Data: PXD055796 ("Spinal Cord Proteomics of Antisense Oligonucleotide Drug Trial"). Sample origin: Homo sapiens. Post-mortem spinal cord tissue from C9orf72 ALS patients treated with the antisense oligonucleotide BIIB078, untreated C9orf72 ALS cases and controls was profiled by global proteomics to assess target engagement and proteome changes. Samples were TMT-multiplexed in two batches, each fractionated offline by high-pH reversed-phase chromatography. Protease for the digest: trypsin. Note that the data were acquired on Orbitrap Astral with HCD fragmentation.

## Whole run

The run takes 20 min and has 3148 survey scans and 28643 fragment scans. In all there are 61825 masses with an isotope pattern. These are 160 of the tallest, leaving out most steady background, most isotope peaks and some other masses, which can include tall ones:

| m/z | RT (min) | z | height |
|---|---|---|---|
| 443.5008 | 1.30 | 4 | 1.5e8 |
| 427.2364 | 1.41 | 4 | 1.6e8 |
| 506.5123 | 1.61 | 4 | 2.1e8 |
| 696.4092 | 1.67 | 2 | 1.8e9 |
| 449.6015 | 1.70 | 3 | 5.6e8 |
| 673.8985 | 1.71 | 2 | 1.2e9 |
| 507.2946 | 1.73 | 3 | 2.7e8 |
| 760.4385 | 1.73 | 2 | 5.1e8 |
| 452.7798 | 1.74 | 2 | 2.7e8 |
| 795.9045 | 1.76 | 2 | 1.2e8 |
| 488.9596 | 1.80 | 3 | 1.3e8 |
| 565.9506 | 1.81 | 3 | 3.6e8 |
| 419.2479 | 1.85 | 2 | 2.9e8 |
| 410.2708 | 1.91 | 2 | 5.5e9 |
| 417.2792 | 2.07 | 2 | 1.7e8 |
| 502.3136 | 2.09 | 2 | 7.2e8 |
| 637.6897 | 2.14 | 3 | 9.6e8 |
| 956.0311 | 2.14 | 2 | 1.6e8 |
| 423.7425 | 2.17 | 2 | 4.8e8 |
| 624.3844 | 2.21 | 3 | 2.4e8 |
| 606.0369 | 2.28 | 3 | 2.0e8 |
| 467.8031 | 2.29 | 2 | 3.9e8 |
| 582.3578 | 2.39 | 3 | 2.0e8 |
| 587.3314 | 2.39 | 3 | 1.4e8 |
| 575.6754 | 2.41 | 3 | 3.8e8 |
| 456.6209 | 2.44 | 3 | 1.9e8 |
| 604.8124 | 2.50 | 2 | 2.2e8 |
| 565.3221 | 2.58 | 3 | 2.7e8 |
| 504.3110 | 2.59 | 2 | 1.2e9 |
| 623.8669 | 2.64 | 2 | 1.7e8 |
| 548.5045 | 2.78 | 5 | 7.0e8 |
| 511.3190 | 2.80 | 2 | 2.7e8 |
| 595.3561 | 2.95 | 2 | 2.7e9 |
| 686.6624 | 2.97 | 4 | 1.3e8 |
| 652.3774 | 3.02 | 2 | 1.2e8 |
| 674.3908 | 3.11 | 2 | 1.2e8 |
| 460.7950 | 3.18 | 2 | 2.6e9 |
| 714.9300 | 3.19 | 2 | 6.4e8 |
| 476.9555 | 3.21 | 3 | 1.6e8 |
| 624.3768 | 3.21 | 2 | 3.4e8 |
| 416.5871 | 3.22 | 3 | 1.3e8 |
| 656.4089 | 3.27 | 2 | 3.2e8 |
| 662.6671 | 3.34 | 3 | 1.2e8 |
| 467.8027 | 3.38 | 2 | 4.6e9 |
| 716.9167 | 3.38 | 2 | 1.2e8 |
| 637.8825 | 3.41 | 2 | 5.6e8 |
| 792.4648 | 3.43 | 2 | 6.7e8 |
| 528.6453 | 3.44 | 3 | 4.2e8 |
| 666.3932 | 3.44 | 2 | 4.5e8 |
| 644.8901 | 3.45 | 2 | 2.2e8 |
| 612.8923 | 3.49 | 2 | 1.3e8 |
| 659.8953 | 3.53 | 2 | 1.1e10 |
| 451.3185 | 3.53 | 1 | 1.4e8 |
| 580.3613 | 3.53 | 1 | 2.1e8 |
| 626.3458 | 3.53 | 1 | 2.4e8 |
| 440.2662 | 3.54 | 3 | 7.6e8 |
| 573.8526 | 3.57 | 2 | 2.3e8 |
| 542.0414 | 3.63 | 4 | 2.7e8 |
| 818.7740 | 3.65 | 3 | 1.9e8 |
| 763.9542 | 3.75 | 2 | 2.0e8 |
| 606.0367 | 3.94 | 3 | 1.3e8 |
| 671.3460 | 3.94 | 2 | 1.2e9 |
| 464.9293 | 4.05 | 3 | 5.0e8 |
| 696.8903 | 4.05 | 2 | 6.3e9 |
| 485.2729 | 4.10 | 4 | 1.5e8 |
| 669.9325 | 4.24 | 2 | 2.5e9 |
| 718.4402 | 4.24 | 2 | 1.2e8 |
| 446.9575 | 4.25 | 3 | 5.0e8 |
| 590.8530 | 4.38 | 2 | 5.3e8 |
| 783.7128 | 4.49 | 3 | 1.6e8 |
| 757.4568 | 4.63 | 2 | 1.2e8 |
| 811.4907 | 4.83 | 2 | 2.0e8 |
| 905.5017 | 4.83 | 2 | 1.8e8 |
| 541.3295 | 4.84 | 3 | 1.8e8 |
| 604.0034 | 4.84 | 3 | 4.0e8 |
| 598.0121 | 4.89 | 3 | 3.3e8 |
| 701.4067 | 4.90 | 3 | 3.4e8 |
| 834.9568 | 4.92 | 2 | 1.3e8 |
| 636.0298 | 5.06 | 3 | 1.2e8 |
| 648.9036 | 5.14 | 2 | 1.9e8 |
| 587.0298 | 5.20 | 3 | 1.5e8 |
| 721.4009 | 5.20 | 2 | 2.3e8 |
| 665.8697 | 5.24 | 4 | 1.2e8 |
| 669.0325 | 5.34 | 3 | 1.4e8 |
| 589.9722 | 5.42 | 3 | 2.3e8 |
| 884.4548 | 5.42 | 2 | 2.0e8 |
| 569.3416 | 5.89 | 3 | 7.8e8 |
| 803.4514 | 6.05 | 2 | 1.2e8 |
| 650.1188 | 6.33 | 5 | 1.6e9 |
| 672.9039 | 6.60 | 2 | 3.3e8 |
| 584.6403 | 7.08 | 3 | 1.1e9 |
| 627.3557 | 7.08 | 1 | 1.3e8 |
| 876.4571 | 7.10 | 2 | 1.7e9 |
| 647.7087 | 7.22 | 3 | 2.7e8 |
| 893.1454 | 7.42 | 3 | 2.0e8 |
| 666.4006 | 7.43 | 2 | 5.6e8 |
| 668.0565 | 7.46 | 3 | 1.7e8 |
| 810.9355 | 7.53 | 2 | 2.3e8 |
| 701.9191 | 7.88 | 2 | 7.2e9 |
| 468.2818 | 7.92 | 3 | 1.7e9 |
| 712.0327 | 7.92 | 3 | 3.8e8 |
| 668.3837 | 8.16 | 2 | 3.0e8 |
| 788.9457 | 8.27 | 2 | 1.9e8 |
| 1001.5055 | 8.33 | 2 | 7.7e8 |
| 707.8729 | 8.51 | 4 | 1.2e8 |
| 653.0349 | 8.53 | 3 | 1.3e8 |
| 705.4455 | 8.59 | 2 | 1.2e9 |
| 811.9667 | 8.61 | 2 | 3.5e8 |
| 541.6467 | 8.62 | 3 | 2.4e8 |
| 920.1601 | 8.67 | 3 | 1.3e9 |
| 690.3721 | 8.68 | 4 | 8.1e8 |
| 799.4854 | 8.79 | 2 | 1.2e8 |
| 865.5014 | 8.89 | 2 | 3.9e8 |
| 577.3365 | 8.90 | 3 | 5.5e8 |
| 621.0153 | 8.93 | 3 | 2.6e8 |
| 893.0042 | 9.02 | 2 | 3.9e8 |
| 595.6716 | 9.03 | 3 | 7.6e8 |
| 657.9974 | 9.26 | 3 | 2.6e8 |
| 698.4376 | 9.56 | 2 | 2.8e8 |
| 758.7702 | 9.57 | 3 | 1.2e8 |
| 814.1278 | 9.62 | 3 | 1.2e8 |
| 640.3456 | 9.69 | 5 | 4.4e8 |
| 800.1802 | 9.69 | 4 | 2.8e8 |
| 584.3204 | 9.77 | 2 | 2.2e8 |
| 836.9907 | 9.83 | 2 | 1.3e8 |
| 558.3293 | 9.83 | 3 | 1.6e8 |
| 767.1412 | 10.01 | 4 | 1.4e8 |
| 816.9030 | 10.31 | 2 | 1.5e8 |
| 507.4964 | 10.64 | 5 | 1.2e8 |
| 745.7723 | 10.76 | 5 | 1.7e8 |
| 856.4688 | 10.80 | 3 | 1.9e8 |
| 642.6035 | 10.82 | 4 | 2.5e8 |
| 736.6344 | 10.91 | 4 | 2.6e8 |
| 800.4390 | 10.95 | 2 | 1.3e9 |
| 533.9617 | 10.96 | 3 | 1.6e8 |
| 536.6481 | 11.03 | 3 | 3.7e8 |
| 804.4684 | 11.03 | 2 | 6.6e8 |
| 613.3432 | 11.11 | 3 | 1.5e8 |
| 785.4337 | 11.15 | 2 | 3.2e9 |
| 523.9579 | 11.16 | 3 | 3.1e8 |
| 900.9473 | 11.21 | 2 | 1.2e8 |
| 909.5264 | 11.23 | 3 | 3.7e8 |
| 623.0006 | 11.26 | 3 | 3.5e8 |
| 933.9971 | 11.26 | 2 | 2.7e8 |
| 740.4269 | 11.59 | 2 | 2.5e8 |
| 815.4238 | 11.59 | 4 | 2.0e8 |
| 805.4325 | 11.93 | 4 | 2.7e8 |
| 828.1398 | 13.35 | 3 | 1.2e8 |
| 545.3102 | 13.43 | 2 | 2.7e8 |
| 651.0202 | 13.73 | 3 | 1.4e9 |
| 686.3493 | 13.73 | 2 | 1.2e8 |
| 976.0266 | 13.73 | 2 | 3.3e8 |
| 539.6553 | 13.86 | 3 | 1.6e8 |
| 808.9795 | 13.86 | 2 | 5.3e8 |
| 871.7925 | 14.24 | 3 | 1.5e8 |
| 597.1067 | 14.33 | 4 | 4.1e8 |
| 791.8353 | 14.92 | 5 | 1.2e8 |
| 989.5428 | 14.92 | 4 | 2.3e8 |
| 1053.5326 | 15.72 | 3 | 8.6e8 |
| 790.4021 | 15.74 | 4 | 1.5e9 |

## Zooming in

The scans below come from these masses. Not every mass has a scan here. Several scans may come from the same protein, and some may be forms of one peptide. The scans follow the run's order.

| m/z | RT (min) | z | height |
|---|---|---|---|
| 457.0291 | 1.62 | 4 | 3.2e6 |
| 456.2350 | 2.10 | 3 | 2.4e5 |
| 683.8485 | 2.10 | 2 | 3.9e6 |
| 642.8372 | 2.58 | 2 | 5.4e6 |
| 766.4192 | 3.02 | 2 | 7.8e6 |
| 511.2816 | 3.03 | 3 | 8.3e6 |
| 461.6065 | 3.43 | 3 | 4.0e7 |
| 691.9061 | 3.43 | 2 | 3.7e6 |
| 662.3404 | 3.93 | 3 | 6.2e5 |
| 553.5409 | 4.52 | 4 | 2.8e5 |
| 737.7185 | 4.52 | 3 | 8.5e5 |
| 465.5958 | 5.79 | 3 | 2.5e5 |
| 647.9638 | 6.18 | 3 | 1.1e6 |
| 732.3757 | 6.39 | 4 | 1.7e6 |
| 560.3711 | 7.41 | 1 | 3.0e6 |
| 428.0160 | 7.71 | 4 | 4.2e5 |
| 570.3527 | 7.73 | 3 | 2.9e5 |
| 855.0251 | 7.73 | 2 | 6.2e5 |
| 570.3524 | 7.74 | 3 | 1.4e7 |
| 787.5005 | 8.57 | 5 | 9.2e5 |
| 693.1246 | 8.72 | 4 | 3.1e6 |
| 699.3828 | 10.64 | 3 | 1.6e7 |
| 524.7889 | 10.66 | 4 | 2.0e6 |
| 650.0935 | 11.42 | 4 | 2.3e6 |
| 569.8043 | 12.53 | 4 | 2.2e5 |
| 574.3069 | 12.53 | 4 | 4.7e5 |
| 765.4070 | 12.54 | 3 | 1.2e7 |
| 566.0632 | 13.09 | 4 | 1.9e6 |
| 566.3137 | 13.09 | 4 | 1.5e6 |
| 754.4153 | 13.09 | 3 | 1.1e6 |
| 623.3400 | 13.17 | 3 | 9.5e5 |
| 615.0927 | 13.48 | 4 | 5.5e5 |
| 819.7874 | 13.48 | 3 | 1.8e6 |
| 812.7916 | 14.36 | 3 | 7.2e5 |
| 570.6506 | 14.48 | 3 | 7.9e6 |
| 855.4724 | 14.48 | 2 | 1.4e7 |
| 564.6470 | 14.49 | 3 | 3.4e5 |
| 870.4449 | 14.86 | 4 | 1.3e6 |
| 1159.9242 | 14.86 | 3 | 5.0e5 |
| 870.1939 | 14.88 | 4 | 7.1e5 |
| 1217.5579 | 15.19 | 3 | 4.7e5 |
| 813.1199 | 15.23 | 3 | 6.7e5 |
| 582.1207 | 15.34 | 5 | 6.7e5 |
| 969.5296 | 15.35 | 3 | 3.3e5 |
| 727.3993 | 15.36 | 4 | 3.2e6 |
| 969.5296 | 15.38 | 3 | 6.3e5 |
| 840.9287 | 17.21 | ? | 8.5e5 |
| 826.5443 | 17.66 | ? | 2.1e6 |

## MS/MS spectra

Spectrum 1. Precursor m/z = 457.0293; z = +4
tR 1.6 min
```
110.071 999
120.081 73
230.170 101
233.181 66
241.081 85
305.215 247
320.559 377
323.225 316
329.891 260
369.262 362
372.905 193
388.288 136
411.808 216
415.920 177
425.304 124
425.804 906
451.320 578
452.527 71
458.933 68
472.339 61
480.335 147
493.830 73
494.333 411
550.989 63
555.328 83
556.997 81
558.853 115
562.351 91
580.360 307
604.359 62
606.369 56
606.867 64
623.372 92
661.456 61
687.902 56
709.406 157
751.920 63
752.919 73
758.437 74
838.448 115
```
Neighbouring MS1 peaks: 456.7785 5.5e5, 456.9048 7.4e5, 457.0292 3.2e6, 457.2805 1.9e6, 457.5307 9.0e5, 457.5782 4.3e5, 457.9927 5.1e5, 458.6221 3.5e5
Leading candidate: [TMTpro]-K[TMTpro]LHEEEK[TMTpro]
Certainty: 99%
Fragment matches: [(110.071, "H immonium"), (305.215, "whole tag"), (329.891, "b3^3+"), (369.262, "b1^2+"), (372.905, "b4^3+"), (415.920, "b5^3+"), (425.804, "b2^2+"), (451.320, "y1"), (452.527, "p-H2O^4+"), (458.933, "b6^3+"), (494.333, "b3^2+"), (558.853, "b4^2+"), (562.351, "y2-H2O"), (580.360, "y2"), (623.372, "b5^2+"), (687.902, "b6^2+"), (709.406, "y3"), (838.448, "y4")]

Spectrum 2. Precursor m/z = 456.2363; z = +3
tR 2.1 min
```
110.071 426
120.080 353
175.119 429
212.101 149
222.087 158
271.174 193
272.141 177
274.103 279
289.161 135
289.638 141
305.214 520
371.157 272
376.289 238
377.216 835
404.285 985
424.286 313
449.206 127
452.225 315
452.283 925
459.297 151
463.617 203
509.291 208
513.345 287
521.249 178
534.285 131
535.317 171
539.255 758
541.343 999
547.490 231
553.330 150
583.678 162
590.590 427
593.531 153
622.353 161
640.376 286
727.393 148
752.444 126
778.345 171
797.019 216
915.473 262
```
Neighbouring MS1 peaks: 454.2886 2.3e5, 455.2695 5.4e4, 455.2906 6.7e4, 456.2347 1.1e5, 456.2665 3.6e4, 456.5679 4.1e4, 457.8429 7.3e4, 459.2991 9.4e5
Leading candidate: [TMTpro]-FTSSTSYNR
Certainty: 99%
Fragment matches: [(120.080, "F immonium"), (175.119, "y1"), (289.161, "y2"), (305.214, "whole tag"), (424.286, "a1"), (449.206, "y8-H2O^2+"), (452.225, "y3"), (452.283, "b1"), (521.249, "y4-H2O"), (535.317, "b2-H2O"), (539.255, "y4"), (553.330, "b2"), (622.353, "b3-H2O"), (727.393, "b4"), (915.473, "b6")]

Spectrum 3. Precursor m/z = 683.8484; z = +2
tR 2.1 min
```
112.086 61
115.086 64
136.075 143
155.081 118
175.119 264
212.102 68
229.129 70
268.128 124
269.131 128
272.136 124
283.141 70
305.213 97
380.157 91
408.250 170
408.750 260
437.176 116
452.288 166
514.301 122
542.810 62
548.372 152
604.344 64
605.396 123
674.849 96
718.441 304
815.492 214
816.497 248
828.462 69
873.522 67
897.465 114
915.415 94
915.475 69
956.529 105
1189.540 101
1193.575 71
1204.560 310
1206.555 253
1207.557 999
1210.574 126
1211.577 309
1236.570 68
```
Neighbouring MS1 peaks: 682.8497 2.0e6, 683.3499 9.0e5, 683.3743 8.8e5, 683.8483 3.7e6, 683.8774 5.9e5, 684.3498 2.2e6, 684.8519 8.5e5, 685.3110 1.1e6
Same neutral mass as scan 2, in a different charge state and at about the same time. Recurring here: that scan's b1, b6 and y1.
Leading candidate: [TMTpro]-FTSSTSYNR
Certainty: 60%
Fragment matches: [(112.086, "R-NH3 immonium"), (136.075, "Y immonium"), (175.119, "y1"), (272.136, "y2-NH3"), (305.213, "whole tag"), (452.288, "b1"), (674.849, "p-H2O^2+"), (897.465, "b6-H2O"), (915.415, "y8"), (915.475, "b6")]

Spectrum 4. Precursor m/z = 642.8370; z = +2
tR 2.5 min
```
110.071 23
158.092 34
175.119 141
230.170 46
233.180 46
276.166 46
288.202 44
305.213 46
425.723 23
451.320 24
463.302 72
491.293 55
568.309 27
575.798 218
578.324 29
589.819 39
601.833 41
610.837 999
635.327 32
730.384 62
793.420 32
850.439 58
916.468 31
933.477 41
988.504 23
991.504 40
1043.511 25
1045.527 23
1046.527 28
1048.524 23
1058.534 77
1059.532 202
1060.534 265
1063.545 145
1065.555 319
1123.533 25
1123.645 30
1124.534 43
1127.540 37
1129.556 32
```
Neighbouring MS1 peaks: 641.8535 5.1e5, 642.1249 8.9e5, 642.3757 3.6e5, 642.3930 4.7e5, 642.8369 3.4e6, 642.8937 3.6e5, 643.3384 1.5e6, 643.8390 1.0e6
Leading candidate: [TMTpro]-WSSQGM[Oxidation]LR
Certainty: 90%
Fragment matches: [(158.092, "y1-NH3"), (175.119, "y1"), (288.202, "y2"), (305.213, "whole tag"), (463.302, "a1"), (491.293, "b1"), (578.324, "b2"), (610.837, "p-CH4SO^2+"), (730.384, "y7-CH4SO"), (793.420, "b4"), (850.439, "b5"), (933.477, "b6-CH4SO")]

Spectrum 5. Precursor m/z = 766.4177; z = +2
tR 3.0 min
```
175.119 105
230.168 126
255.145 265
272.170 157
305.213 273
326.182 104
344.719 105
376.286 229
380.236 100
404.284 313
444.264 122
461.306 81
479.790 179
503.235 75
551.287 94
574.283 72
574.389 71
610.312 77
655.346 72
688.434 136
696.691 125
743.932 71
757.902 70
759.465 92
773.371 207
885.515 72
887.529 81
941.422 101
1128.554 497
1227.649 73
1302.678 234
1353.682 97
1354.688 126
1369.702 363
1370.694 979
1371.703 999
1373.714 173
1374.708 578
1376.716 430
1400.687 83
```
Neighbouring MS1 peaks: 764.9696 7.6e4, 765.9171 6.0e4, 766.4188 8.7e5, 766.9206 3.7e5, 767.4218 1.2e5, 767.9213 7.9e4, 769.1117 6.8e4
Leading candidate: [TMTpro]-VGLNAQAAC[Carbamidomethyl]APR
Certainty: 99%
Fragment matches: [(175.119, "y1"), (255.145, "y2-NH3"), (272.170, "y2"), (305.213, "whole tag"), (326.182, "y3-NH3"), (376.286, "a1"), (404.284, "b1"), (461.306, "b2"), (503.235, "y4"), (574.283, "y5"), (574.389, "b3"), (688.434, "b4"), (757.902, "p-NH3^2+"), (759.465, "b5"), (773.371, "y7"), (887.529, "b6"), (941.422, "y9-NH3"), (1128.554, "y11")]

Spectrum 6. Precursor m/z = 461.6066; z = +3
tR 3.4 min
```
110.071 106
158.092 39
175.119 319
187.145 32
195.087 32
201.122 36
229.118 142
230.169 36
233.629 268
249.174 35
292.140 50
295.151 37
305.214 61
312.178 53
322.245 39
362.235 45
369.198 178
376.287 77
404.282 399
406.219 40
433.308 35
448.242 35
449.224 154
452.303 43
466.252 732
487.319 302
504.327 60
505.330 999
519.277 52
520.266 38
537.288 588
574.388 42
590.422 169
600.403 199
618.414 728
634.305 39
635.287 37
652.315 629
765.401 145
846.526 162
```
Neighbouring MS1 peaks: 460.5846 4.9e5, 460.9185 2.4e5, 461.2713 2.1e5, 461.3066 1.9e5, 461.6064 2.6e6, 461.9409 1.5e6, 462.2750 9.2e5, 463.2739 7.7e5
Leading candidate: [TMTpro]-VTIIDAPGHR
Certainty: 99%
Fragment matches: [(110.071, "H immonium"), (158.092, "y1-NH3"), (175.119, "y1"), (195.087, "int(GH)"), (201.122, "int(ID-CO)"), (229.118, "int(ID)"), (233.629, "y4^2+"), (292.140, "int(PGH)"), (295.151, "y2-NH3"), (305.214, "whole tag"), (312.178, "y2"), (369.198, "y3"), (376.287, "a1"), (404.282, "b1"), (448.242, "y4-H2O"), (449.224, "y4-NH3"), (466.252, "y4"), (487.319, "b2-H2O"), (505.330, "b2"), (520.266, "y5-NH3"), (537.288, "y5"), (590.422, "a3"), (600.403, "b3-H2O"), (618.414, "b3"), (634.305, "y6-H2O"), (635.287, "y6-NH3"), (652.315, "y6"), (765.401, "y7"), (846.526, "b5")]

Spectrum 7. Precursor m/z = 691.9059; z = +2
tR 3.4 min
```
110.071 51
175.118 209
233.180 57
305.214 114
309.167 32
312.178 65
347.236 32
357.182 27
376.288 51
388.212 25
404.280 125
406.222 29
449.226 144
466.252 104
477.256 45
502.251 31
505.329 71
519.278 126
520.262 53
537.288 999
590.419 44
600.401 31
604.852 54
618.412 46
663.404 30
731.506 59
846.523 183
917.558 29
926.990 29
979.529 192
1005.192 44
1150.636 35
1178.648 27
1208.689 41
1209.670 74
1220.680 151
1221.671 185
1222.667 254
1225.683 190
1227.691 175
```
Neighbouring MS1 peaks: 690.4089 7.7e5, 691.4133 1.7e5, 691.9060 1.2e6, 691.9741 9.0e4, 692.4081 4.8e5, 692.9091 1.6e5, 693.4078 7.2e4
Same neutral mass as scan 6, at another charge and at about the same time. Recurring here: that scan's b1, b2, b3, b5, y1, y2, y4 and y5.
Leading candidate: [TMTpro]-VTIIDAPGHR
Certainty: 99%
Fragment matches: [(110.071, "H immonium"), (175.118, "y1"), (305.214, "whole tag"), (312.178, "y2"), (376.288, "a1"), (404.280, "b1"), (449.226, "y4-NH3"), (466.252, "y4"), (505.329, "b2"), (520.262, "y5-NH3"), (537.288, "y5"), (590.419, "a3"), (600.401, "b3-H2O"), (604.852, "b9^2+"), (618.412, "b3"), (731.506, "b4"), (846.523, "b5"), (917.558, "b6"), (979.529, "y9"), (1208.689, "b9")]

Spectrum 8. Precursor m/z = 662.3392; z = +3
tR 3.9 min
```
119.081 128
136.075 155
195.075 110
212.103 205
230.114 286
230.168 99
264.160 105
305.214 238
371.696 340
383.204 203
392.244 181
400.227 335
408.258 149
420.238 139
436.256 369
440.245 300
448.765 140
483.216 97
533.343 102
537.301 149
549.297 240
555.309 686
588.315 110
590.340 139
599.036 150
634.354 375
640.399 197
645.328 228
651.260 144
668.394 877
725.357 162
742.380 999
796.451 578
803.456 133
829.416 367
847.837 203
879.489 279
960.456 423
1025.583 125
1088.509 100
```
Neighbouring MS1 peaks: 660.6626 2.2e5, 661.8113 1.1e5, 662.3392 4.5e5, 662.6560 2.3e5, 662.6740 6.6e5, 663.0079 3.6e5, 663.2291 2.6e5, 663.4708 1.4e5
Leading candidate: [TMTpro]-SYLQTQMSPGSTPQR
Certainty: 99%
Fragment matches: [(136.075, "Y immonium"), (212.103, "int(QT-H2O)"), (230.114, "int(QT)"), (305.214, "whole tag"), (371.696, "y7^2+"), (383.204, "y3-NH3"), (392.244, "b1"), (400.227, "y3"), (537.301, "b2-H2O"), (555.309, "b2"), (588.315, "y5"), (640.399, "a3"), (645.328, "y6"), (668.394, "b3"), (725.357, "y7-NH3"), (742.380, "y7"), (796.451, "b4"), (829.416, "y8"), (879.489, "b5-H2O"), (960.456, "y9"), (1088.509, "y10")]

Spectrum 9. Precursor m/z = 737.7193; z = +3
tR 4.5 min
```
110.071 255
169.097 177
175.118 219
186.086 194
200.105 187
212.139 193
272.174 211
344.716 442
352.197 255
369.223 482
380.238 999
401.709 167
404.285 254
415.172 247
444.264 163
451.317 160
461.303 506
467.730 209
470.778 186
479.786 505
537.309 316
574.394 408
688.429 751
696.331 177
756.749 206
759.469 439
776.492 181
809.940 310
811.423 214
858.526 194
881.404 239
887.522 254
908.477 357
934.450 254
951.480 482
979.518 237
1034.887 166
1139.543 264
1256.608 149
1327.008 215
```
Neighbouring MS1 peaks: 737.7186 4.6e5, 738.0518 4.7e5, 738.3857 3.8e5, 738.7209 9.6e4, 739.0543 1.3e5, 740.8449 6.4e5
Compared with scan 5, this peptide measures about 679.32 Da heavier. Recurring here: that scan's b1, b2, b3, b4, b5, b6, y1 and y2.
Leading candidate: [TMTpro]-VGLNAQAAC[Carbamidomethyl]APR[Deamidated]C[Carbamidomethyl]PAPPR
Certainty: 90%
Fragment matches: [(169.097, "int(AP)"), (175.118, "y1"), (186.086, "int(NA)"), (272.174, "y2"), (352.197, "y3-NH3"), (369.223, "y3"), (404.285, "b1"), (415.172, "int(PR[Deamidated]C[Carbamidomethyl])"), (461.303, "b2"), (467.730, "y8-NH3^2+"), (537.309, "y5"), (574.394, "b3"), (688.429, "b4"), (759.469, "b5"), (887.522, "b6"), (934.450, "y8-NH3"), (951.480, "y8")]

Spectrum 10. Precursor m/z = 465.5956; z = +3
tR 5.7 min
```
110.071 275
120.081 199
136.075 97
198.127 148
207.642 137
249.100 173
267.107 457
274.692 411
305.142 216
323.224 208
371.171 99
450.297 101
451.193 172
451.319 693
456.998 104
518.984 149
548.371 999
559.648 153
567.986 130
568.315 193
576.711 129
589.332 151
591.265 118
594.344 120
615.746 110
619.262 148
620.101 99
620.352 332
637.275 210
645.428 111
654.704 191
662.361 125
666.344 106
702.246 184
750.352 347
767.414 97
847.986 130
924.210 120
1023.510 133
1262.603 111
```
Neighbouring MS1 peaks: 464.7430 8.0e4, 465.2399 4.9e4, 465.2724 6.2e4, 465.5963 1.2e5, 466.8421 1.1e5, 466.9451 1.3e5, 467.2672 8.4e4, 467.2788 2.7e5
Leading candidate: [Acetyl]-SHPSWLPPK[TMTpro]
Certainty: 99%
Fragment matches: [(110.071, "H immonium"), (249.100, "b2-H2O"), (267.107, "b2"), (274.692, "y2^2+"), (371.171, "int(PSW)"), (451.193, "b4"), (451.319, "y1"), (548.371, "y2"), (619.262, "b5-H2O"), (637.275, "b5"), (645.428, "y3"), (750.352, "b6")]

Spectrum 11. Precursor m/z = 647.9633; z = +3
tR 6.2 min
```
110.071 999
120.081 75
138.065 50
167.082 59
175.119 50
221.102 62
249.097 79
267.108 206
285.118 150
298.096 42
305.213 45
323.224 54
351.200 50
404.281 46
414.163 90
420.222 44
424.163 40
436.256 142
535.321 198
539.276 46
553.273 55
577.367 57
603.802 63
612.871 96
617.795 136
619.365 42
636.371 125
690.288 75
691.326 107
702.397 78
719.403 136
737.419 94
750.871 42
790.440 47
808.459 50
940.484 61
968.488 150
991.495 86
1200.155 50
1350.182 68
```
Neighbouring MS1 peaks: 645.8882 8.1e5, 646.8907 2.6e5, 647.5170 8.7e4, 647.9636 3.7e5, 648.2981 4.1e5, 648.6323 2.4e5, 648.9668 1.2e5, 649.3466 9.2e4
Leading candidate: [TMTpro]-MVTTAC[Carbamidomethyl]HEFFEHE
Certainty: 99%
Fragment matches: [(110.071, "H immonium"), (120.081, "F immonium"), (267.108, "y2-H2O"), (285.118, "y2"), (298.096, "int(C[Carbamidomethyl]H)"), (305.213, "whole tag"), (414.163, "y3"), (436.256, "b1"), (535.321, "b2"), (553.273, "b7^2+"), (617.795, "b8^2+"), (636.371, "b3"), (690.288, "y5-H2O"), (691.326, "b9^2+"), (719.403, "b4-H2O"), (737.419, "b4"), (790.440, "b5-H2O"), (808.459, "b5"), (968.488, "b6")]

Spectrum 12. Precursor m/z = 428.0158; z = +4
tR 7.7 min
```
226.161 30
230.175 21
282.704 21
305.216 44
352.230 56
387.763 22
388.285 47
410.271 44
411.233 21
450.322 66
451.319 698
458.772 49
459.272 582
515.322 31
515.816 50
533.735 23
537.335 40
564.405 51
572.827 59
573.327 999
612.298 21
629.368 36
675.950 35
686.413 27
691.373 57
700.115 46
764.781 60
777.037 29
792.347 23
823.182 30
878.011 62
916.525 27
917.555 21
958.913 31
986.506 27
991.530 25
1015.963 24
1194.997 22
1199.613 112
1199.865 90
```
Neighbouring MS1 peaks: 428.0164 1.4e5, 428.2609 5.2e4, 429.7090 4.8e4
Leading candidate: [TMTpro]-RLEVDIDIK[TMTpro]
Certainty: 95%
Fragment matches: [(226.161, "y1^2+"), (282.704, "y2^2+"), (305.216, "whole tag"), (352.230, "b3^2+"), (387.763, "y4-H2O^2+"), (451.319, "y1"), (459.272, "b5^2+"), (515.816, "b6^2+"), (564.405, "y2"), (573.327, "b7^2+"), (686.413, "b3-NH3"), (917.555, "b5")]

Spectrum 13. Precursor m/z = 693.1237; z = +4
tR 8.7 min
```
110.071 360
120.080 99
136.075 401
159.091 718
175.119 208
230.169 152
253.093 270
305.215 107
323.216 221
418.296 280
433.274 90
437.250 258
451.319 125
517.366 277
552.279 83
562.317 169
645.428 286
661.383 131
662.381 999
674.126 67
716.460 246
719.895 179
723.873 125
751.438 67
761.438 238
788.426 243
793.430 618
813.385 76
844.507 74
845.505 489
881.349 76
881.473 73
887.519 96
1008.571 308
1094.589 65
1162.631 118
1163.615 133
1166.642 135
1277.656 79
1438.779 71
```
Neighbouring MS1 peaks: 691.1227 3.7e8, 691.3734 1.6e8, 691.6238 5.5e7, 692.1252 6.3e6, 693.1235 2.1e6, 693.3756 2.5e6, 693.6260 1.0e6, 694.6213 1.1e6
Leading candidate: [TMTpro]-LVQAEYWHDPIK[TMTpro]EDVYR
Certainty: 99%
Fragment matches: [(110.071, "H immonium"), (136.075, "Y immonium"), (159.091, "W immonium"), (175.119, "y1"), (253.093, "int(HD)"), (305.215, "whole tag"), (418.296, "b1"), (437.250, "y3"), (517.366, "b2"), (552.279, "y4"), (645.428, "b3"), (662.381, "y8^2+"), (716.460, "b4"), (719.895, "y9^2+"), (723.873, "b9^2+"), (788.426, "y10^2+"), (845.505, "b5"), (881.473, "y11^2+"), (887.519, "int(PIK[TMTpro]ED)"), (1008.571, "b6"), (1438.779, "y9")]

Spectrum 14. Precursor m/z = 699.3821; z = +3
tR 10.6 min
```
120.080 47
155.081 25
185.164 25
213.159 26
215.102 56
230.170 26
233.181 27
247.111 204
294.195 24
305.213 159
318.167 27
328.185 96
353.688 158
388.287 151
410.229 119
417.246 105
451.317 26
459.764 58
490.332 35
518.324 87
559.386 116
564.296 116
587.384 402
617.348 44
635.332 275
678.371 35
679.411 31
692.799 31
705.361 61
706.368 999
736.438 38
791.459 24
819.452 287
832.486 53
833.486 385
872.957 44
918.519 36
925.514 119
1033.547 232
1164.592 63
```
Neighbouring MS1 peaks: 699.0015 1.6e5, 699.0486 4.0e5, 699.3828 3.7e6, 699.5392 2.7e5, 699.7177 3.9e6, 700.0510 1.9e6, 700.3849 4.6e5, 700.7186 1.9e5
Leading candidate: [TMTpro]-SGDAAIVDMVPGK[TMTpro]PM
Certainty: 99%
Fragment matches: [(155.081, "int(PG)"), (185.164, "int(IV-CO)"), (213.159, "int(IV)"), (215.102, "int(VD)"), (247.111, "y2"), (305.213, "whole tag"), (328.185, "int(IVD)"), (417.246, "y5^2+"), (490.332, "int(GK[TMTpro])"), (564.296, "b3"), (587.384, "int(PGK[TMTpro])"), (635.332, "b4"), (678.371, "a5"), (679.411, "y3"), (706.368, "b5"), (736.438, "y4"), (791.459, "a6"), (819.452, "b6"), (833.486, "y5"), (918.519, "b7"), (925.514, "b13^2+"), (1033.547, "b8"), (1164.592, "b9")]

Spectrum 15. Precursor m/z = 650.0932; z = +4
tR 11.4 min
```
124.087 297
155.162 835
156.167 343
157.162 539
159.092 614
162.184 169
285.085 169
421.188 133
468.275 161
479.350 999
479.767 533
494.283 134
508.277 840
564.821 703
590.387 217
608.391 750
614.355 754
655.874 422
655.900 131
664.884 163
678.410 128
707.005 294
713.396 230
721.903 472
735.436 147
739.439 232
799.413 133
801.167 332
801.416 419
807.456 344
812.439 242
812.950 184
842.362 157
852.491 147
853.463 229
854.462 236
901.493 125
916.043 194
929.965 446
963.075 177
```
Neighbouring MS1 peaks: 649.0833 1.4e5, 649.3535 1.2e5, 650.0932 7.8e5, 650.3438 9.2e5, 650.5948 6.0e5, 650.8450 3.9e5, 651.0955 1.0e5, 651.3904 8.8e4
Leading candidate: no reliable match

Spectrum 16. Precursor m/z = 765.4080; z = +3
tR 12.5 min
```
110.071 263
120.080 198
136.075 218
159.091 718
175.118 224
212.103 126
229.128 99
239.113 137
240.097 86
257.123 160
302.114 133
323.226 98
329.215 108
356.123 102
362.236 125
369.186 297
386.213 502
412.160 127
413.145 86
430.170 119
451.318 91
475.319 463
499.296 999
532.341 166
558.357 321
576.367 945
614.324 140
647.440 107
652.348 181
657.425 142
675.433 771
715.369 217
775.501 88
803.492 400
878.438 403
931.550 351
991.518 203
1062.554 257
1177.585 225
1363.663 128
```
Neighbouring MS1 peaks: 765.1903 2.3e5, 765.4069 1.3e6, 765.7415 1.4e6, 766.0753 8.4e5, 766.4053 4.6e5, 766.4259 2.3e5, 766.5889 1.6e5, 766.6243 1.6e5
Leading candidate: [TMTpro]-GLTVQQWDALYTDLPNR
Certainty: 99%
Fragment matches: [(136.075, "Y immonium"), (159.091, "W immonium"), (175.118, "y1"), (212.103, "int(PN)"), (229.128, "int(QQ-CO)"), (257.123, "int(QQ)"), (302.114, "int(WD)"), (362.236, "b1"), (369.186, "y3-NH3"), (386.213, "y3"), (430.170, "int(QWD)"), (475.319, "b2"), (499.296, "y4"), (558.357, "b3-H2O"), (576.367, "b3"), (614.324, "y5"), (647.440, "a4"), (657.425, "b4-H2O"), (675.433, "b4"), (715.369, "y6"), (775.501, "a5"), (803.492, "b5"), (878.438, "y7"), (931.550, "b6"), (991.518, "y8"), (1062.554, "y9"), (1177.585, "y10"), (1363.663, "y11")]

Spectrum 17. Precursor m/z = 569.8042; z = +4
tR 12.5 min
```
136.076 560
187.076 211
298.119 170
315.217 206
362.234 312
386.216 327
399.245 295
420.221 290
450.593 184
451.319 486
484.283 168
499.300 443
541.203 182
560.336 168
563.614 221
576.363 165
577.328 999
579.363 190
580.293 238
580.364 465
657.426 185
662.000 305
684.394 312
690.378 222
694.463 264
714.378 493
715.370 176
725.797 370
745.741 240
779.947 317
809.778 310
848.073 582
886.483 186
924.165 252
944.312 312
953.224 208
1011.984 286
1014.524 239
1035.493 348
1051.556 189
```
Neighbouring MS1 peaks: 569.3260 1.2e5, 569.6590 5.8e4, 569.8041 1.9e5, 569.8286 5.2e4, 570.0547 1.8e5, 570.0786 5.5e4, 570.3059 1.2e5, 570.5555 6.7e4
Leading candidate: [TMTpro]-GLTVQQWD[Dehydrated]ALYTDLPNR
Certainty: 25%
Fragment matches: [(136.076, "Y immonium"), (362.234, "b1"), (386.216, "y3"), (499.300, "y4"), (576.363, "b3"), (580.293, "y10^2+"), (657.426, "b4-H2O"), (715.370, "y6")]

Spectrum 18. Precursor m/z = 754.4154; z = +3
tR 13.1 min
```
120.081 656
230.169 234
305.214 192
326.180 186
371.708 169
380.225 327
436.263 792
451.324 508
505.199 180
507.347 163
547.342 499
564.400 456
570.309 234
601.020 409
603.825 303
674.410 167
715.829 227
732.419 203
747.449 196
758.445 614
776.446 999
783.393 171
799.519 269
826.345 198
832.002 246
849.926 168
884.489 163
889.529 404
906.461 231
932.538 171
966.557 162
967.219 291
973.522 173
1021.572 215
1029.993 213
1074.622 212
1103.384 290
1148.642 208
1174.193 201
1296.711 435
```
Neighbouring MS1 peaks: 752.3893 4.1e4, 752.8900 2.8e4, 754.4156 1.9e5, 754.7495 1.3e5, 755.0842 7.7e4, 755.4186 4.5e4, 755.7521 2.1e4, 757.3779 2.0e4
Leading candidate: [TMTpro]-EIQTLMQFGDTEIK[TMTpro]
Certainty: 99%
Fragment matches: [(120.081, "F immonium"), (305.214, "whole tag"), (451.324, "y1"), (547.342, "b2"), (564.400, "y2"), (758.445, "b4-H2O"), (776.446, "b4"), (889.529, "b5"), (966.557, "y6"), (1148.642, "b7")]

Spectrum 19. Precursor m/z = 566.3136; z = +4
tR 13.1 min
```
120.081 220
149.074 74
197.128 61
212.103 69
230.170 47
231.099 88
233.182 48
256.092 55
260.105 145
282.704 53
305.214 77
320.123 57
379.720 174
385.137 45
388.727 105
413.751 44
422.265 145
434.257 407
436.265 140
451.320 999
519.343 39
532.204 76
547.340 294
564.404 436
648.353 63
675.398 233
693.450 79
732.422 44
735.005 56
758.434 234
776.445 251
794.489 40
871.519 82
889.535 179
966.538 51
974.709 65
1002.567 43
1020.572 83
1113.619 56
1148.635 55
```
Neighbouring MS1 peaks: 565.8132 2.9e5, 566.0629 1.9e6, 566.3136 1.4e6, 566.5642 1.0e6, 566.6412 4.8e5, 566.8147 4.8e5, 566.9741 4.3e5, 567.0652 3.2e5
Leading candidate: [TMTpro]-EIQTLMQFGDTEIK[TMTpro] isolated at M+1
Certainty: 99%
Fragment matches: [(120.081, "F immonium"), (231.099, "int(TE)"), (260.105, "int(MQ)"), (282.704, "y2^2+"), (305.214, "whole tag"), (320.123, "int(FGD)"), (434.257, "b1"), (451.320, "y1"), (519.343, "a2"), (547.340, "b2"), (564.404, "y2"), (675.398, "b3"), (693.450, "y3"), (758.434, "b4-H2O"), (776.445, "b4"), (794.489, "y4"), (871.519, "b5-H2O"), (889.535, "b5"), (966.538, "y6"), (1002.567, "b6-H2O"), (1020.572, "b6"), (1113.619, "y7"), (1148.635, "b7")]

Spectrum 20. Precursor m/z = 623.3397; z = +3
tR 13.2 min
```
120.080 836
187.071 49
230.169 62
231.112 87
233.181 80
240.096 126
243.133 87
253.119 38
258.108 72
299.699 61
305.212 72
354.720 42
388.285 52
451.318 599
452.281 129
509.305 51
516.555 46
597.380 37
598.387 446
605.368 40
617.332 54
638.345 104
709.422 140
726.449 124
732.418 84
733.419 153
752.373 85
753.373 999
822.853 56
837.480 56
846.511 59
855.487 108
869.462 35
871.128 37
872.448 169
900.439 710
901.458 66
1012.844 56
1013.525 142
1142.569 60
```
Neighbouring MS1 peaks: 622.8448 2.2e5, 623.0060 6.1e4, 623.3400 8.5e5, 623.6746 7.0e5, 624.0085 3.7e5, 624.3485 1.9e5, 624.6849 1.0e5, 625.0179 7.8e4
Leading candidate: [TMTpro]-FGEDFIEQFK[TMTpro]
Certainty: 99%
Fragment matches: [(120.080, "F immonium"), (187.071, "int(GE)"), (240.096, "int(EQ-H2O)"), (243.133, "int(IE)"), (258.108, "int(EQ)"), (299.699, "y2^2+"), (305.212, "whole tag"), (451.318, "y1"), (452.281, "b1"), (509.305, "b2"), (598.387, "y2"), (617.332, "p-H2O^3+"), (638.345, "b3"), (709.422, "y3-NH3"), (726.449, "y3"), (753.373, "b4"), (837.480, "y4-H2O"), (855.487, "y4"), (872.448, "a5"), (900.439, "b5"), (1013.525, "b6"), (1142.569, "b7")]

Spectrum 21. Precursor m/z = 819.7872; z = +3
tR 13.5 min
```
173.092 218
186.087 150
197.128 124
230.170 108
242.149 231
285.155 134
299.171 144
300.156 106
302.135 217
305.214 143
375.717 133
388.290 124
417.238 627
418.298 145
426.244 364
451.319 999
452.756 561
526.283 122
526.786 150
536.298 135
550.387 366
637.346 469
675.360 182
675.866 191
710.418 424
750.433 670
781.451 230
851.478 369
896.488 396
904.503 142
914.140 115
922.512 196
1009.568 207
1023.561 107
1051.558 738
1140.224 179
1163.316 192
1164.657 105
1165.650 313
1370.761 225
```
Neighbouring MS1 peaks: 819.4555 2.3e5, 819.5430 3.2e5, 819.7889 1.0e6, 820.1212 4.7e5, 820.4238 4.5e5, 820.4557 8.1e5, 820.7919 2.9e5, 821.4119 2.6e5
Leading candidate: [TMTpro]-SGSTITAEIQGVIDAC[Carbamidomethyl]VK[TMTpro]
Certainty: 99%
Fragment matches: [(173.092, "int(TA)"), (186.087, "int(QG)"), (242.149, "int(IQ)"), (285.155, "int(QGV)"), (299.171, "int(IQG)"), (300.156, "int(IDA)"), (302.135, "int(TAE)"), (305.214, "whole tag"), (451.319, "y1"), (536.298, "b3"), (550.387, "y2"), (637.346, "b4"), (710.418, "y3"), (750.433, "b5"), (781.451, "y4"), (851.478, "b6"), (896.488, "y5"), (904.503, "b7-H2O"), (922.512, "b7"), (1009.568, "y6"), (1023.561, "a8"), (1051.558, "b8"), (1165.650, "y8")]

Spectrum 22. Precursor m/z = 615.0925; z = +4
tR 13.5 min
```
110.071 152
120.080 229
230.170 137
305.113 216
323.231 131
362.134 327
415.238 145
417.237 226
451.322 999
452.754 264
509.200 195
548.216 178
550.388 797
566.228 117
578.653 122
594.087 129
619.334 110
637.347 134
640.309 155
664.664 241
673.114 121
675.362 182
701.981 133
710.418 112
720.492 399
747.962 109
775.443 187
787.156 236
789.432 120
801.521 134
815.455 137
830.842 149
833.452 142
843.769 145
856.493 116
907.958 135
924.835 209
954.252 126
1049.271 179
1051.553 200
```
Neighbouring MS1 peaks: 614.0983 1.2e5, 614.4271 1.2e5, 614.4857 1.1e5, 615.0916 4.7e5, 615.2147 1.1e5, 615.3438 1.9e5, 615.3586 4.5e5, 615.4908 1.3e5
The same neutral mass as scan 21, in a different charge state and at about the same time. Recurring here: that scan's b4, b8, y1, y2 and y3.
Leading candidate: [TMTpro]-SGSTITAEIQGVIDAC[Carbamidomethyl]VK[TMTpro]
Certainty: 90%
Fragment matches: [(451.322, "y1"), (550.388, "y2"), (619.334, "b4-H2O"), (637.347, "b4"), (710.418, "y3"), (1051.553, "b8")]

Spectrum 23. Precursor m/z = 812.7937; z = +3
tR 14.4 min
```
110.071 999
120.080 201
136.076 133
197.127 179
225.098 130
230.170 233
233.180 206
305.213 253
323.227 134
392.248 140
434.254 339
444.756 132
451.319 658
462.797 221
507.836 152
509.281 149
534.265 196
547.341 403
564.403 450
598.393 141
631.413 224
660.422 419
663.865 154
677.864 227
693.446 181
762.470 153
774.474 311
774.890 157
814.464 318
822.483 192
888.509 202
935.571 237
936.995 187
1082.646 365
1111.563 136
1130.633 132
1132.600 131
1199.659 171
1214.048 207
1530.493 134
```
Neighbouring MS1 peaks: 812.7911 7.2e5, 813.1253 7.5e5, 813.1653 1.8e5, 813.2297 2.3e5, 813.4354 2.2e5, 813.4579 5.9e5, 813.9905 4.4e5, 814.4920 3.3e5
Leading candidate: [TMTpro]-ELINNELSHFLEEIK[TMTpro]
Certainty: 99%
Fragment matches: [(110.071, "H immonium"), (120.080, "F immonium"), (225.098, "int(SH)"), (305.213, "whole tag"), (434.254, "b1"), (451.319, "y1"), (547.341, "b2"), (564.403, "y2"), (660.422, "b3"), (677.864, "b9^2+"), (693.446, "y3"), (774.474, "b4"), (822.483, "y4"), (888.509, "b5"), (935.571, "y5"), (936.995, "b13^2+"), (1082.646, "y6"), (1130.633, "b7"), (1199.659, "b8-H2O")]

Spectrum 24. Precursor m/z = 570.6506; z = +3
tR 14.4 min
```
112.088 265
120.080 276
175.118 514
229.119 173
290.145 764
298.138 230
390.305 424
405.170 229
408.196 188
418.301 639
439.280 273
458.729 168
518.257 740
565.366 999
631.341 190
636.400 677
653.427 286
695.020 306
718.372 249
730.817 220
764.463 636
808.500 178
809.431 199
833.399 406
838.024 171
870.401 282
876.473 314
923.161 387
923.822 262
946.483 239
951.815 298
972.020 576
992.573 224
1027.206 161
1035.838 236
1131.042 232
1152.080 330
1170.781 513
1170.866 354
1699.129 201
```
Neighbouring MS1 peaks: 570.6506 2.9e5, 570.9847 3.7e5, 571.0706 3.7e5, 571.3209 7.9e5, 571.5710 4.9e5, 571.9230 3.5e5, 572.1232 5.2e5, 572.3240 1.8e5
Leading candidate: [TMTpro]-IFAQLDSIIDDR
Certainty: 99%
Fragment matches: [(112.088, "R-NH3 immonium"), (120.080, "F immonium"), (175.118, "y1"), (229.119, "int(LD)"), (290.145, "y2"), (390.305, "a1"), (405.170, "y3"), (408.196, "y7-H2O^2+"), (418.301, "b1"), (518.257, "y4"), (565.366, "b2"), (631.341, "y5"), (636.400, "b3"), (718.372, "y6"), (764.463, "b4"), (833.399, "y7"), (946.483, "y8"), (992.573, "b6")]

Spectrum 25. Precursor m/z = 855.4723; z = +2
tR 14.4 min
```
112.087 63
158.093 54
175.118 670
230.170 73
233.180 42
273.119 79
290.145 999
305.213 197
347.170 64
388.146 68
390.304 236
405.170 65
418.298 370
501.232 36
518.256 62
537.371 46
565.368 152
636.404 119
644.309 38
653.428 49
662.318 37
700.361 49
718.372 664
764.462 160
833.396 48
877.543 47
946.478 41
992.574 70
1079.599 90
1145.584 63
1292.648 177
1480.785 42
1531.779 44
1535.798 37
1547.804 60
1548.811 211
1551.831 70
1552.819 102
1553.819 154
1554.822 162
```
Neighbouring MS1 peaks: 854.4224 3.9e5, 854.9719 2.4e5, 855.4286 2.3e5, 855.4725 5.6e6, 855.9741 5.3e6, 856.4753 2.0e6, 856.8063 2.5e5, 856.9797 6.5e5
Same neutral mass as scan 24, in a different charge state and at about the same time. Shared peaks include scan 24's b6, y1, y2, y3, y4, y6, y7 and y8.
Leading candidate: [TMTpro]-IFAQLDSIIDDR
Certainty: 99%
Fragment matches: [(112.087, "R-NH3 immonium"), (158.093, "y1-NH3"), (175.118, "y1"), (273.119, "y2-NH3"), (290.145, "y2"), (305.213, "whole tag"), (347.170, "int(FAQ)"), (388.146, "y3-NH3"), (390.304, "a1"), (405.170, "y3"), (418.298, "b1"), (501.232, "y4-NH3"), (518.256, "y4"), (537.371, "a2"), (565.368, "b2"), (636.404, "b3"), (700.361, "y6-H2O"), (718.372, "y6"), (764.462, "b4"), (833.396, "y7"), (877.543, "b5"), (946.478, "y8"), (992.574, "b6"), (1079.599, "b7"), (1145.584, "y10"), (1292.648, "y11")]

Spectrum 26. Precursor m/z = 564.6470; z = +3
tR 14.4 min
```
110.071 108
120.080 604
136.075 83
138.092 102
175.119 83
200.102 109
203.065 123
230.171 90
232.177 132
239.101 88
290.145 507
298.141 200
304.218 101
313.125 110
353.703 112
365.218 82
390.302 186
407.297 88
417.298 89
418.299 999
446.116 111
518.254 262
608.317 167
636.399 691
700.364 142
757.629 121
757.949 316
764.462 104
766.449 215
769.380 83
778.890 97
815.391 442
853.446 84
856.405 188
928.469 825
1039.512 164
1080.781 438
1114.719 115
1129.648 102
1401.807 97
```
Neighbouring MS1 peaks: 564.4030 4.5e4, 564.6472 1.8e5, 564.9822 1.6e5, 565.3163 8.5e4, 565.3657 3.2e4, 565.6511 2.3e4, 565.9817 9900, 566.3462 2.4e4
Relative to scan 24, this peptide measures about 18.01 Da lighter. Shared peaks include scan 24's b1, b3, b4, y1, y2 and y4. Moved by the same mass: that scan's y6 to 700.364, y7 to 815.391, y8 to 928.469.
Leading candidate: [TMTpro]-IFAQLDS[Dehydrated]IIDDR
Certainty: 80%
Fragment matches: [(120.080, "F immonium"), (175.119, "y1"), (200.102, "int(AQ)"), (290.145, "y2"), (298.141, "int(LDS[Dehydrated])"), (390.302, "a1"), (418.299, "b1"), (518.254, "y4"), (636.399, "b3"), (700.364, "y6"), (764.462, "b4"), (815.391, "y7"), (928.469, "y8"), (1039.512, "y9-NH3")]

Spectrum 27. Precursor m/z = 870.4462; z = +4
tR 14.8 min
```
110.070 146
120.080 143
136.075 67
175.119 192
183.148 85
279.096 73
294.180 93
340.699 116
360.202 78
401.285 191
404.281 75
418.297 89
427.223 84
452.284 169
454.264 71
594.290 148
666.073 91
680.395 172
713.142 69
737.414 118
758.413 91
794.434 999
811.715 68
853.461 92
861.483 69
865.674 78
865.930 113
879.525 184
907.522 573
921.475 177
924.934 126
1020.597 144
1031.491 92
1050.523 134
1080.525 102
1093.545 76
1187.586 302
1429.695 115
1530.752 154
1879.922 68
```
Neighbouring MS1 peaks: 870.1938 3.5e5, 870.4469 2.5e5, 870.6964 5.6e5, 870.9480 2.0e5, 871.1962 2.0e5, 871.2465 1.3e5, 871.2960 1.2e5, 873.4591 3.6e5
Leading candidate: [TMTpro]-FLDGGLLANNPTLDAMTEIHEYNQDLIR isolated at M+1
Certainty: 98%
Fragment matches: [(110.070, "H immonium"), (120.080, "F immonium"), (136.075, "Y immonium"), (175.119, "y1"), (401.285, "y3"), (452.284, "b1"), (594.290, "y9^2+"), (680.395, "b3"), (737.414, "b4"), (758.413, "y6"), (794.434, "b5"), (865.930, "p-NH3^4+"), (879.525, "a6"), (907.522, "b6"), (921.475, "y7"), (1020.597, "b7"), (1031.491, "y17^2+"), (1050.523, "y8"), (1187.586, "y9"), (1429.695, "y11"), (1530.752, "y12")]

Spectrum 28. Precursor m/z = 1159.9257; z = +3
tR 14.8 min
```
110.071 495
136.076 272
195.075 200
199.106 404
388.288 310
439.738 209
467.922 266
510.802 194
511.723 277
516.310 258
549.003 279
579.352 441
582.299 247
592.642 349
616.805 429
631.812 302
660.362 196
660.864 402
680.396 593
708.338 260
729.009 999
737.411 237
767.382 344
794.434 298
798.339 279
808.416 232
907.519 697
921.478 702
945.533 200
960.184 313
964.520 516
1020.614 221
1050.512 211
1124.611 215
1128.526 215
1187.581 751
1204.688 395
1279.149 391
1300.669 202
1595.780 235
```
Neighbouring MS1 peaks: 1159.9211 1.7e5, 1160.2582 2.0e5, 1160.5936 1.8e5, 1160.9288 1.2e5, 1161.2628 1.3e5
Leading candidate: [TMTpro]-FLDGGLLANNPTLDAMTEIHEYNQDLIR
Certainty: 90%
Fragment matches: [(110.071, "H immonium"), (136.076, "Y immonium"), (199.106, "int(PT)"), (516.310, "y4"), (680.396, "b3"), (737.411, "b4"), (794.434, "b5"), (907.519, "b6"), (921.478, "y7"), (1020.614, "b7"), (1050.512, "y8"), (1128.526, "y19-NH3^2+"), (1187.581, "y9"), (1279.149, "b21^2+"), (1300.669, "y10"), (1595.780, "b26^2+")]

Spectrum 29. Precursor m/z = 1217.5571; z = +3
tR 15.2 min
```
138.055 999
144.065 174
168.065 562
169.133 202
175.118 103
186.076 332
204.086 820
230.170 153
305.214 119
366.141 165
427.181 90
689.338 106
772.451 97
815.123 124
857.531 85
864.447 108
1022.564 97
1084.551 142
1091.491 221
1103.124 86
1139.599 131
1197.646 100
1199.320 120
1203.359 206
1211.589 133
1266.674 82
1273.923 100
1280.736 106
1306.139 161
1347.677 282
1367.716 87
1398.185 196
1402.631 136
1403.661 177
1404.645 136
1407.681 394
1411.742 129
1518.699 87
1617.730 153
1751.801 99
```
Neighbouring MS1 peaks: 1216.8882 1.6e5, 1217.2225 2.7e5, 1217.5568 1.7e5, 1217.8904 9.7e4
Leading candidate: no reliable match

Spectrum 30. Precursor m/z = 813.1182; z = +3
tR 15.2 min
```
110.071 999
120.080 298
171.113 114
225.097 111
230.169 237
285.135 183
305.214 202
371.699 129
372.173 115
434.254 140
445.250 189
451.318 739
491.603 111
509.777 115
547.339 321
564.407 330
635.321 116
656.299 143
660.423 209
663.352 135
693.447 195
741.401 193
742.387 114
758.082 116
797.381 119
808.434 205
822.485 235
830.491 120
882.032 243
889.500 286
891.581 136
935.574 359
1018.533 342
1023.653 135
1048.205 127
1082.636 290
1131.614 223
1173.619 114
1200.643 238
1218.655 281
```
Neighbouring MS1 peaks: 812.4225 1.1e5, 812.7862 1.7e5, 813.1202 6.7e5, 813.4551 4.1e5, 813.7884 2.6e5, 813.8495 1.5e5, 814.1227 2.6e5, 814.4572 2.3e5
Against scan 23, this peptide measures about 0.97 Da heavier. The peaks in common include that scan's b2, b3, y1, y2, y3, y4, y5 and y6. Shifted by that mass: scan 23's b5 to 889.500, b7 to 1131.614.
Leading candidate: [TMTpro]-ELINN[Deamidated]ELSHFLEEIK[TMTpro]
Certainty: 75%
Runners-up: [TMTpro]-ELIN[Deamidated]NELSHFLEEIK[TMTpro] 20%
The fragments leave the site open.
Fragment matches, assuming the first: [(110.071, "H immonium"), (120.080, "F immonium"), (225.097, "int(SH)"), (285.135, "int(HF)"), (305.214, "whole tag"), (372.173, "int(LEE)"), (434.254, "b1"), (451.318, "y1"), (547.339, "b2"), (564.407, "y2"), (660.423, "b3"), (693.447, "y3"), (808.434, "b11^2+"), (822.485, "y4"), (889.500, "b5"), (935.574, "y5"), (1018.533, "b6"), (1082.636, "y6"), (1131.614, "b7"), (1200.643, "b8-H2O"), (1218.655, "b8")]

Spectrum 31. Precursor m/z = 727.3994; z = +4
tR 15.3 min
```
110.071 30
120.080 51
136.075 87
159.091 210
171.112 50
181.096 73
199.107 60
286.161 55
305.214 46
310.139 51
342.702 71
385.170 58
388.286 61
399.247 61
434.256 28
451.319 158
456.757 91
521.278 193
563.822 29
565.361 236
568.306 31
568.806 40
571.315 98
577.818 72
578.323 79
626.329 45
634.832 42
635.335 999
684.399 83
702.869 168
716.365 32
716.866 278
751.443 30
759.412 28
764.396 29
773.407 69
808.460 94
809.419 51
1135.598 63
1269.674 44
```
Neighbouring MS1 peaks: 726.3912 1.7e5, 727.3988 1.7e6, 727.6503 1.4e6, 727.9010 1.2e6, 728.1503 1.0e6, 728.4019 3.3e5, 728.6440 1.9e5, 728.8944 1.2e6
Leading candidate: [TMTpro]-EHLIDELDYILLPTEGWNK[TMTpro]
Certainty: 99%
Fragment matches: [(110.071, "H immonium"), (136.075, "Y immonium"), (159.091, "W immonium"), (171.112, "int(PT-CO)"), (181.096, "int(PT-H2O)"), (199.107, "int(PT)"), (286.161, "b2^2+"), (305.214, "whole tag"), (342.702, "b3^2+"), (385.170, "int(PTEG)"), (399.247, "b4^2+"), (434.256, "b1"), (451.319, "y1"), (456.757, "b5^2+"), (521.278, "b6^2+"), (565.361, "y2"), (568.306, "y7^2+"), (568.806, "y7^2+ isotope"), (571.315, "b2"), (577.818, "b7^2+"), (578.323, "b7^2+ isotope"), (626.329, "b8-H2O^2+"), (635.335, "b8^2+"), (684.399, "b3"), (716.866, "b9^2+"), (751.443, "y3"), (764.396, "b10-H2O^2+"), (773.407, "b10^2+"), (808.460, "y4"), (1135.598, "y7")]

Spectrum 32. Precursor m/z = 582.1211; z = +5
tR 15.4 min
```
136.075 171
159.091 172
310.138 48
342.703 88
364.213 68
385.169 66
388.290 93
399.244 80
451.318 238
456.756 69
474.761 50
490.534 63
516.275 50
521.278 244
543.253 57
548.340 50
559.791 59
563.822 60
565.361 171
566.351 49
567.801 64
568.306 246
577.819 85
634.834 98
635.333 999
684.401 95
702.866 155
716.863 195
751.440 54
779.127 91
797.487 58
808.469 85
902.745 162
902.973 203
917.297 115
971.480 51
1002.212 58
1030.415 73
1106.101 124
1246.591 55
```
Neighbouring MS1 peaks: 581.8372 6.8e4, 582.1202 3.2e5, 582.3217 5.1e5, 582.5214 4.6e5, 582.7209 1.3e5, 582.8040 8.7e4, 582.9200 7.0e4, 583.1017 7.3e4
Same neutral mass as scan 31, in a different charge state and at about the same time. Shared peaks include that scan's b7^2+, b8^2+, b9^2+, y1, y2, y3, y4 and y7^2+.
Leading candidate: [TMTpro]-EHLIDELDYILLPTEGWNK[TMTpro]
Certainty: 99%
Fragment matches: [(136.075, "Y immonium"), (159.091, "W immonium"), (342.703, "b3^2+"), (385.169, "int(PTEG)"), (399.244, "b4^2+"), (451.318, "y1"), (456.756, "b5^2+"), (521.278, "b6^2+"), (548.340, "y2-NH3"), (559.791, "y7-NH3^2+"), (565.361, "y2"), (568.306, "y7^2+"), (577.819, "b7^2+"), (635.333, "b8^2+"), (684.401, "b3"), (716.863, "b9^2+"), (751.440, "y3"), (797.487, "b4"), (808.469, "y4")]

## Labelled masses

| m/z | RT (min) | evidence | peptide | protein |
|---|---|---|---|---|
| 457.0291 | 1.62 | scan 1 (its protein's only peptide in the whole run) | [TMTpro]-K[TMTpro]LHEEEK[TMTpro] | ITSN1 (rests on one peptide) |
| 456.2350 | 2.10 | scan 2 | [TMTpro]-FTSSTSYNR | FGA |
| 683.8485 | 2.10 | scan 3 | [TMTpro]-FTSSTSYNR (uncertain) | FGA, if the peptide is right |
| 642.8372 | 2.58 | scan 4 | [TMTpro]-WSSQGM[Oxidation]LR | HSPA12A (or a close relative) |
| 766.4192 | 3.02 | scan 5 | [TMTpro]-VGLNAQAAC[Carbamidomethyl]APR | NES |
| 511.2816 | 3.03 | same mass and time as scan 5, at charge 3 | [TMTpro]-VGLNAQAAC[Carbamidomethyl]APR | NES |
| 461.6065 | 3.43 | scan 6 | [TMTpro]-VTIIDAPGHR | EEF1A1 (or a close relative) |
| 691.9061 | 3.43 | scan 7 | [TMTpro]-VTIIDAPGHR | EEF1A1 (or a close relative) |
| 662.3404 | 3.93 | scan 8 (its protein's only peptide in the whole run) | [TMTpro]-SYLQTQMSPGSTPQR | ACOX2 (rests on one peptide) |
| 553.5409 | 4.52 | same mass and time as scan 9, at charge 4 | [TMTpro]-VGLNAQAAC[Carbamidomethyl]APR[Deamidated]C[Carbamidomethyl]PAPPR | NES |
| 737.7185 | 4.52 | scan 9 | [TMTpro]-VGLNAQAAC[Carbamidomethyl]APR[Deamidated]C[Carbamidomethyl]PAPPR | NES |
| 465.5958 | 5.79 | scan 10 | [Acetyl]-SHPSWLPPK[TMTpro] | LPP |
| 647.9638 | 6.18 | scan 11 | [TMTpro]-MVTTAC[Carbamidomethyl]HEFFEHE | S100B |
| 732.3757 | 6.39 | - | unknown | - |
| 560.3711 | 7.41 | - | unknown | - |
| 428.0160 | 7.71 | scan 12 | [TMTpro]-RLEVDIDIK[TMTpro] | FGA |
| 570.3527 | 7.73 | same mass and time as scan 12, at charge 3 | [TMTpro]-RLEVDIDIK[TMTpro] | FGA |
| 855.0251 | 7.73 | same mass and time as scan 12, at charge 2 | [TMTpro]-RLEVDIDIK[TMTpro] | FGA |
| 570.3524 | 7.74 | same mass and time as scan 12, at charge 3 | [TMTpro]-RLEVDIDIK[TMTpro] | FGA |
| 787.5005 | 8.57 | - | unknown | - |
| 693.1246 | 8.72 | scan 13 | [TMTpro]-LVQAEYWHDPIK[TMTpro]EDVYR | PPT1 |
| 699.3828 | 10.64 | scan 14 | [TMTpro]-SGDAAIVDMVPGK[TMTpro]PM | EEF1A1 (or a close relative) |
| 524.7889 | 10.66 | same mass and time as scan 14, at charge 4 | [TMTpro]-SGDAAIVDMVPGK[TMTpro]PM | EEF1A1 (or a close relative) |
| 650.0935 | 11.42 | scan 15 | unknown | - |
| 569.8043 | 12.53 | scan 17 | [TMTpro]-GLTVQQWD[Dehydrated]ALYTDLPNR (only a guess) | PGM3, if the peptide is right |
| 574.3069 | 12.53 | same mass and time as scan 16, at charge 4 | [TMTpro]-GLTVQQWDALYTDLPNR | PGM3 |
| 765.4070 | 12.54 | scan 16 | [TMTpro]-GLTVQQWDALYTDLPNR | PGM3 |
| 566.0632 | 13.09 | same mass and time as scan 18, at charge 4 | [TMTpro]-EIQTLMQFGDTEIK[TMTpro] | HSPA12A |
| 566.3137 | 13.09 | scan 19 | [TMTpro]-EIQTLMQFGDTEIK[TMTpro] isolated at M+1 | HSPA12A |
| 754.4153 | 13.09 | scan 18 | [TMTpro]-EIQTLMQFGDTEIK[TMTpro] | HSPA12A |
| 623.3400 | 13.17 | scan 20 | [TMTpro]-FGEDFIEQFK[TMTpro] | HSPA12A |
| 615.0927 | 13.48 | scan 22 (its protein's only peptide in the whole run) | [TMTpro]-SGSTITAEIQGVIDAC[Carbamidomethyl]VK[TMTpro] | AP3M2 (rests on one peptide) |
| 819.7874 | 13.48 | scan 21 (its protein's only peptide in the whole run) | [TMTpro]-SGSTITAEIQGVIDAC[Carbamidomethyl]VK[TMTpro] | AP3M2 (rests on one peptide) |
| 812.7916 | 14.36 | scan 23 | [TMTpro]-ELINNELSHFLEEIK[TMTpro] | S100B |
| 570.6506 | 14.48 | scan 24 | [TMTpro]-IFAQLDSIIDDR | CRYL1 |
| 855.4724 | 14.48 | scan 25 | [TMTpro]-IFAQLDSIIDDR | CRYL1 |
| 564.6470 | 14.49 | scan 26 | [TMTpro]-IFAQLDS[Dehydrated]IIDDR (uncertain) | CRYL1, if the peptide is right |
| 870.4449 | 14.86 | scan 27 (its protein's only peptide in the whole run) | [TMTpro]-FLDGGLLANNPTLDAMTEIHEYNQDLIR isolated at M+1 | PLA2G6 (rests on one peptide) |
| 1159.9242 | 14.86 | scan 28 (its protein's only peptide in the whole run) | [TMTpro]-FLDGGLLANNPTLDAMTEIHEYNQDLIR | PLA2G6 (rests on one peptide) |
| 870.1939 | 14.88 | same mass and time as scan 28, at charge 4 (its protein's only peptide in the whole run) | [TMTpro]-FLDGGLLANNPTLDAMTEIHEYNQDLIR | PLA2G6 (rests on one peptide) |
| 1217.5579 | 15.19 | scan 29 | unknown | - |
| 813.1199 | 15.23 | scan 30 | [TMTpro]-ELINN[Deamidated]ELSHFLEEIK[TMTpro] (site uncertain) | S100B |
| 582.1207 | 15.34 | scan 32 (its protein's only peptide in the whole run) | [TMTpro]-EHLIDELDYILLPTEGWNK[TMTpro] | USP15 (rests on one peptide) |
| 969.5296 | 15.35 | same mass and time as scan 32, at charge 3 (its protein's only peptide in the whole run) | [TMTpro]-EHLIDELDYILLPTEGWNK[TMTpro] | USP15 (rests on one peptide) |
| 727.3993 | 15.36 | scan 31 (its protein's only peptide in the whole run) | [TMTpro]-EHLIDELDYILLPTEGWNK[TMTpro] | USP15 (rests on one peptide) |
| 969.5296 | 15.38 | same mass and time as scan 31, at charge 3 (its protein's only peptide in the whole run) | [TMTpro]-EHLIDELDYILLPTEGWNK[TMTpro] | USP15 (rests on one peptide) |
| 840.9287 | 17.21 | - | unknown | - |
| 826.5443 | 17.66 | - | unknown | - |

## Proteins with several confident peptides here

- Scans 2 and 12: 2 peptides of Fibrinogen alpha chain (FGA, P02671). These scans cover residues 168-176 and 583-591 of its 866 residues. Scan 3 may belong here too.
- Scans 4, 18, 19 and 20: 3 peptides of Heat shock 70 kDa protein 12A (HSPA12A, O43301). These scans cover residues 363-372, 435-442 and 641-654 of its 675 residues. 1 of the peptides could also come from a close relative.
- Scans 5 and 9: 2 peptides of Nestin (NES, P48681). These scans cover residues 149-166 of its 1621 residues.
- Scans 6, 7 and 14: 2 peptides of Elongation factor 1-alpha 1 (EEF1A1, P68104). These scans cover residues 87-96 and 396-410 of its 462 residues. Each could also come from a close relative.
- Scans 11, 23 and 30: 2 peptides of Protein S100-B (S100B, P04271). These scans cover residues 35-49 and 80-92 of its 92 residues.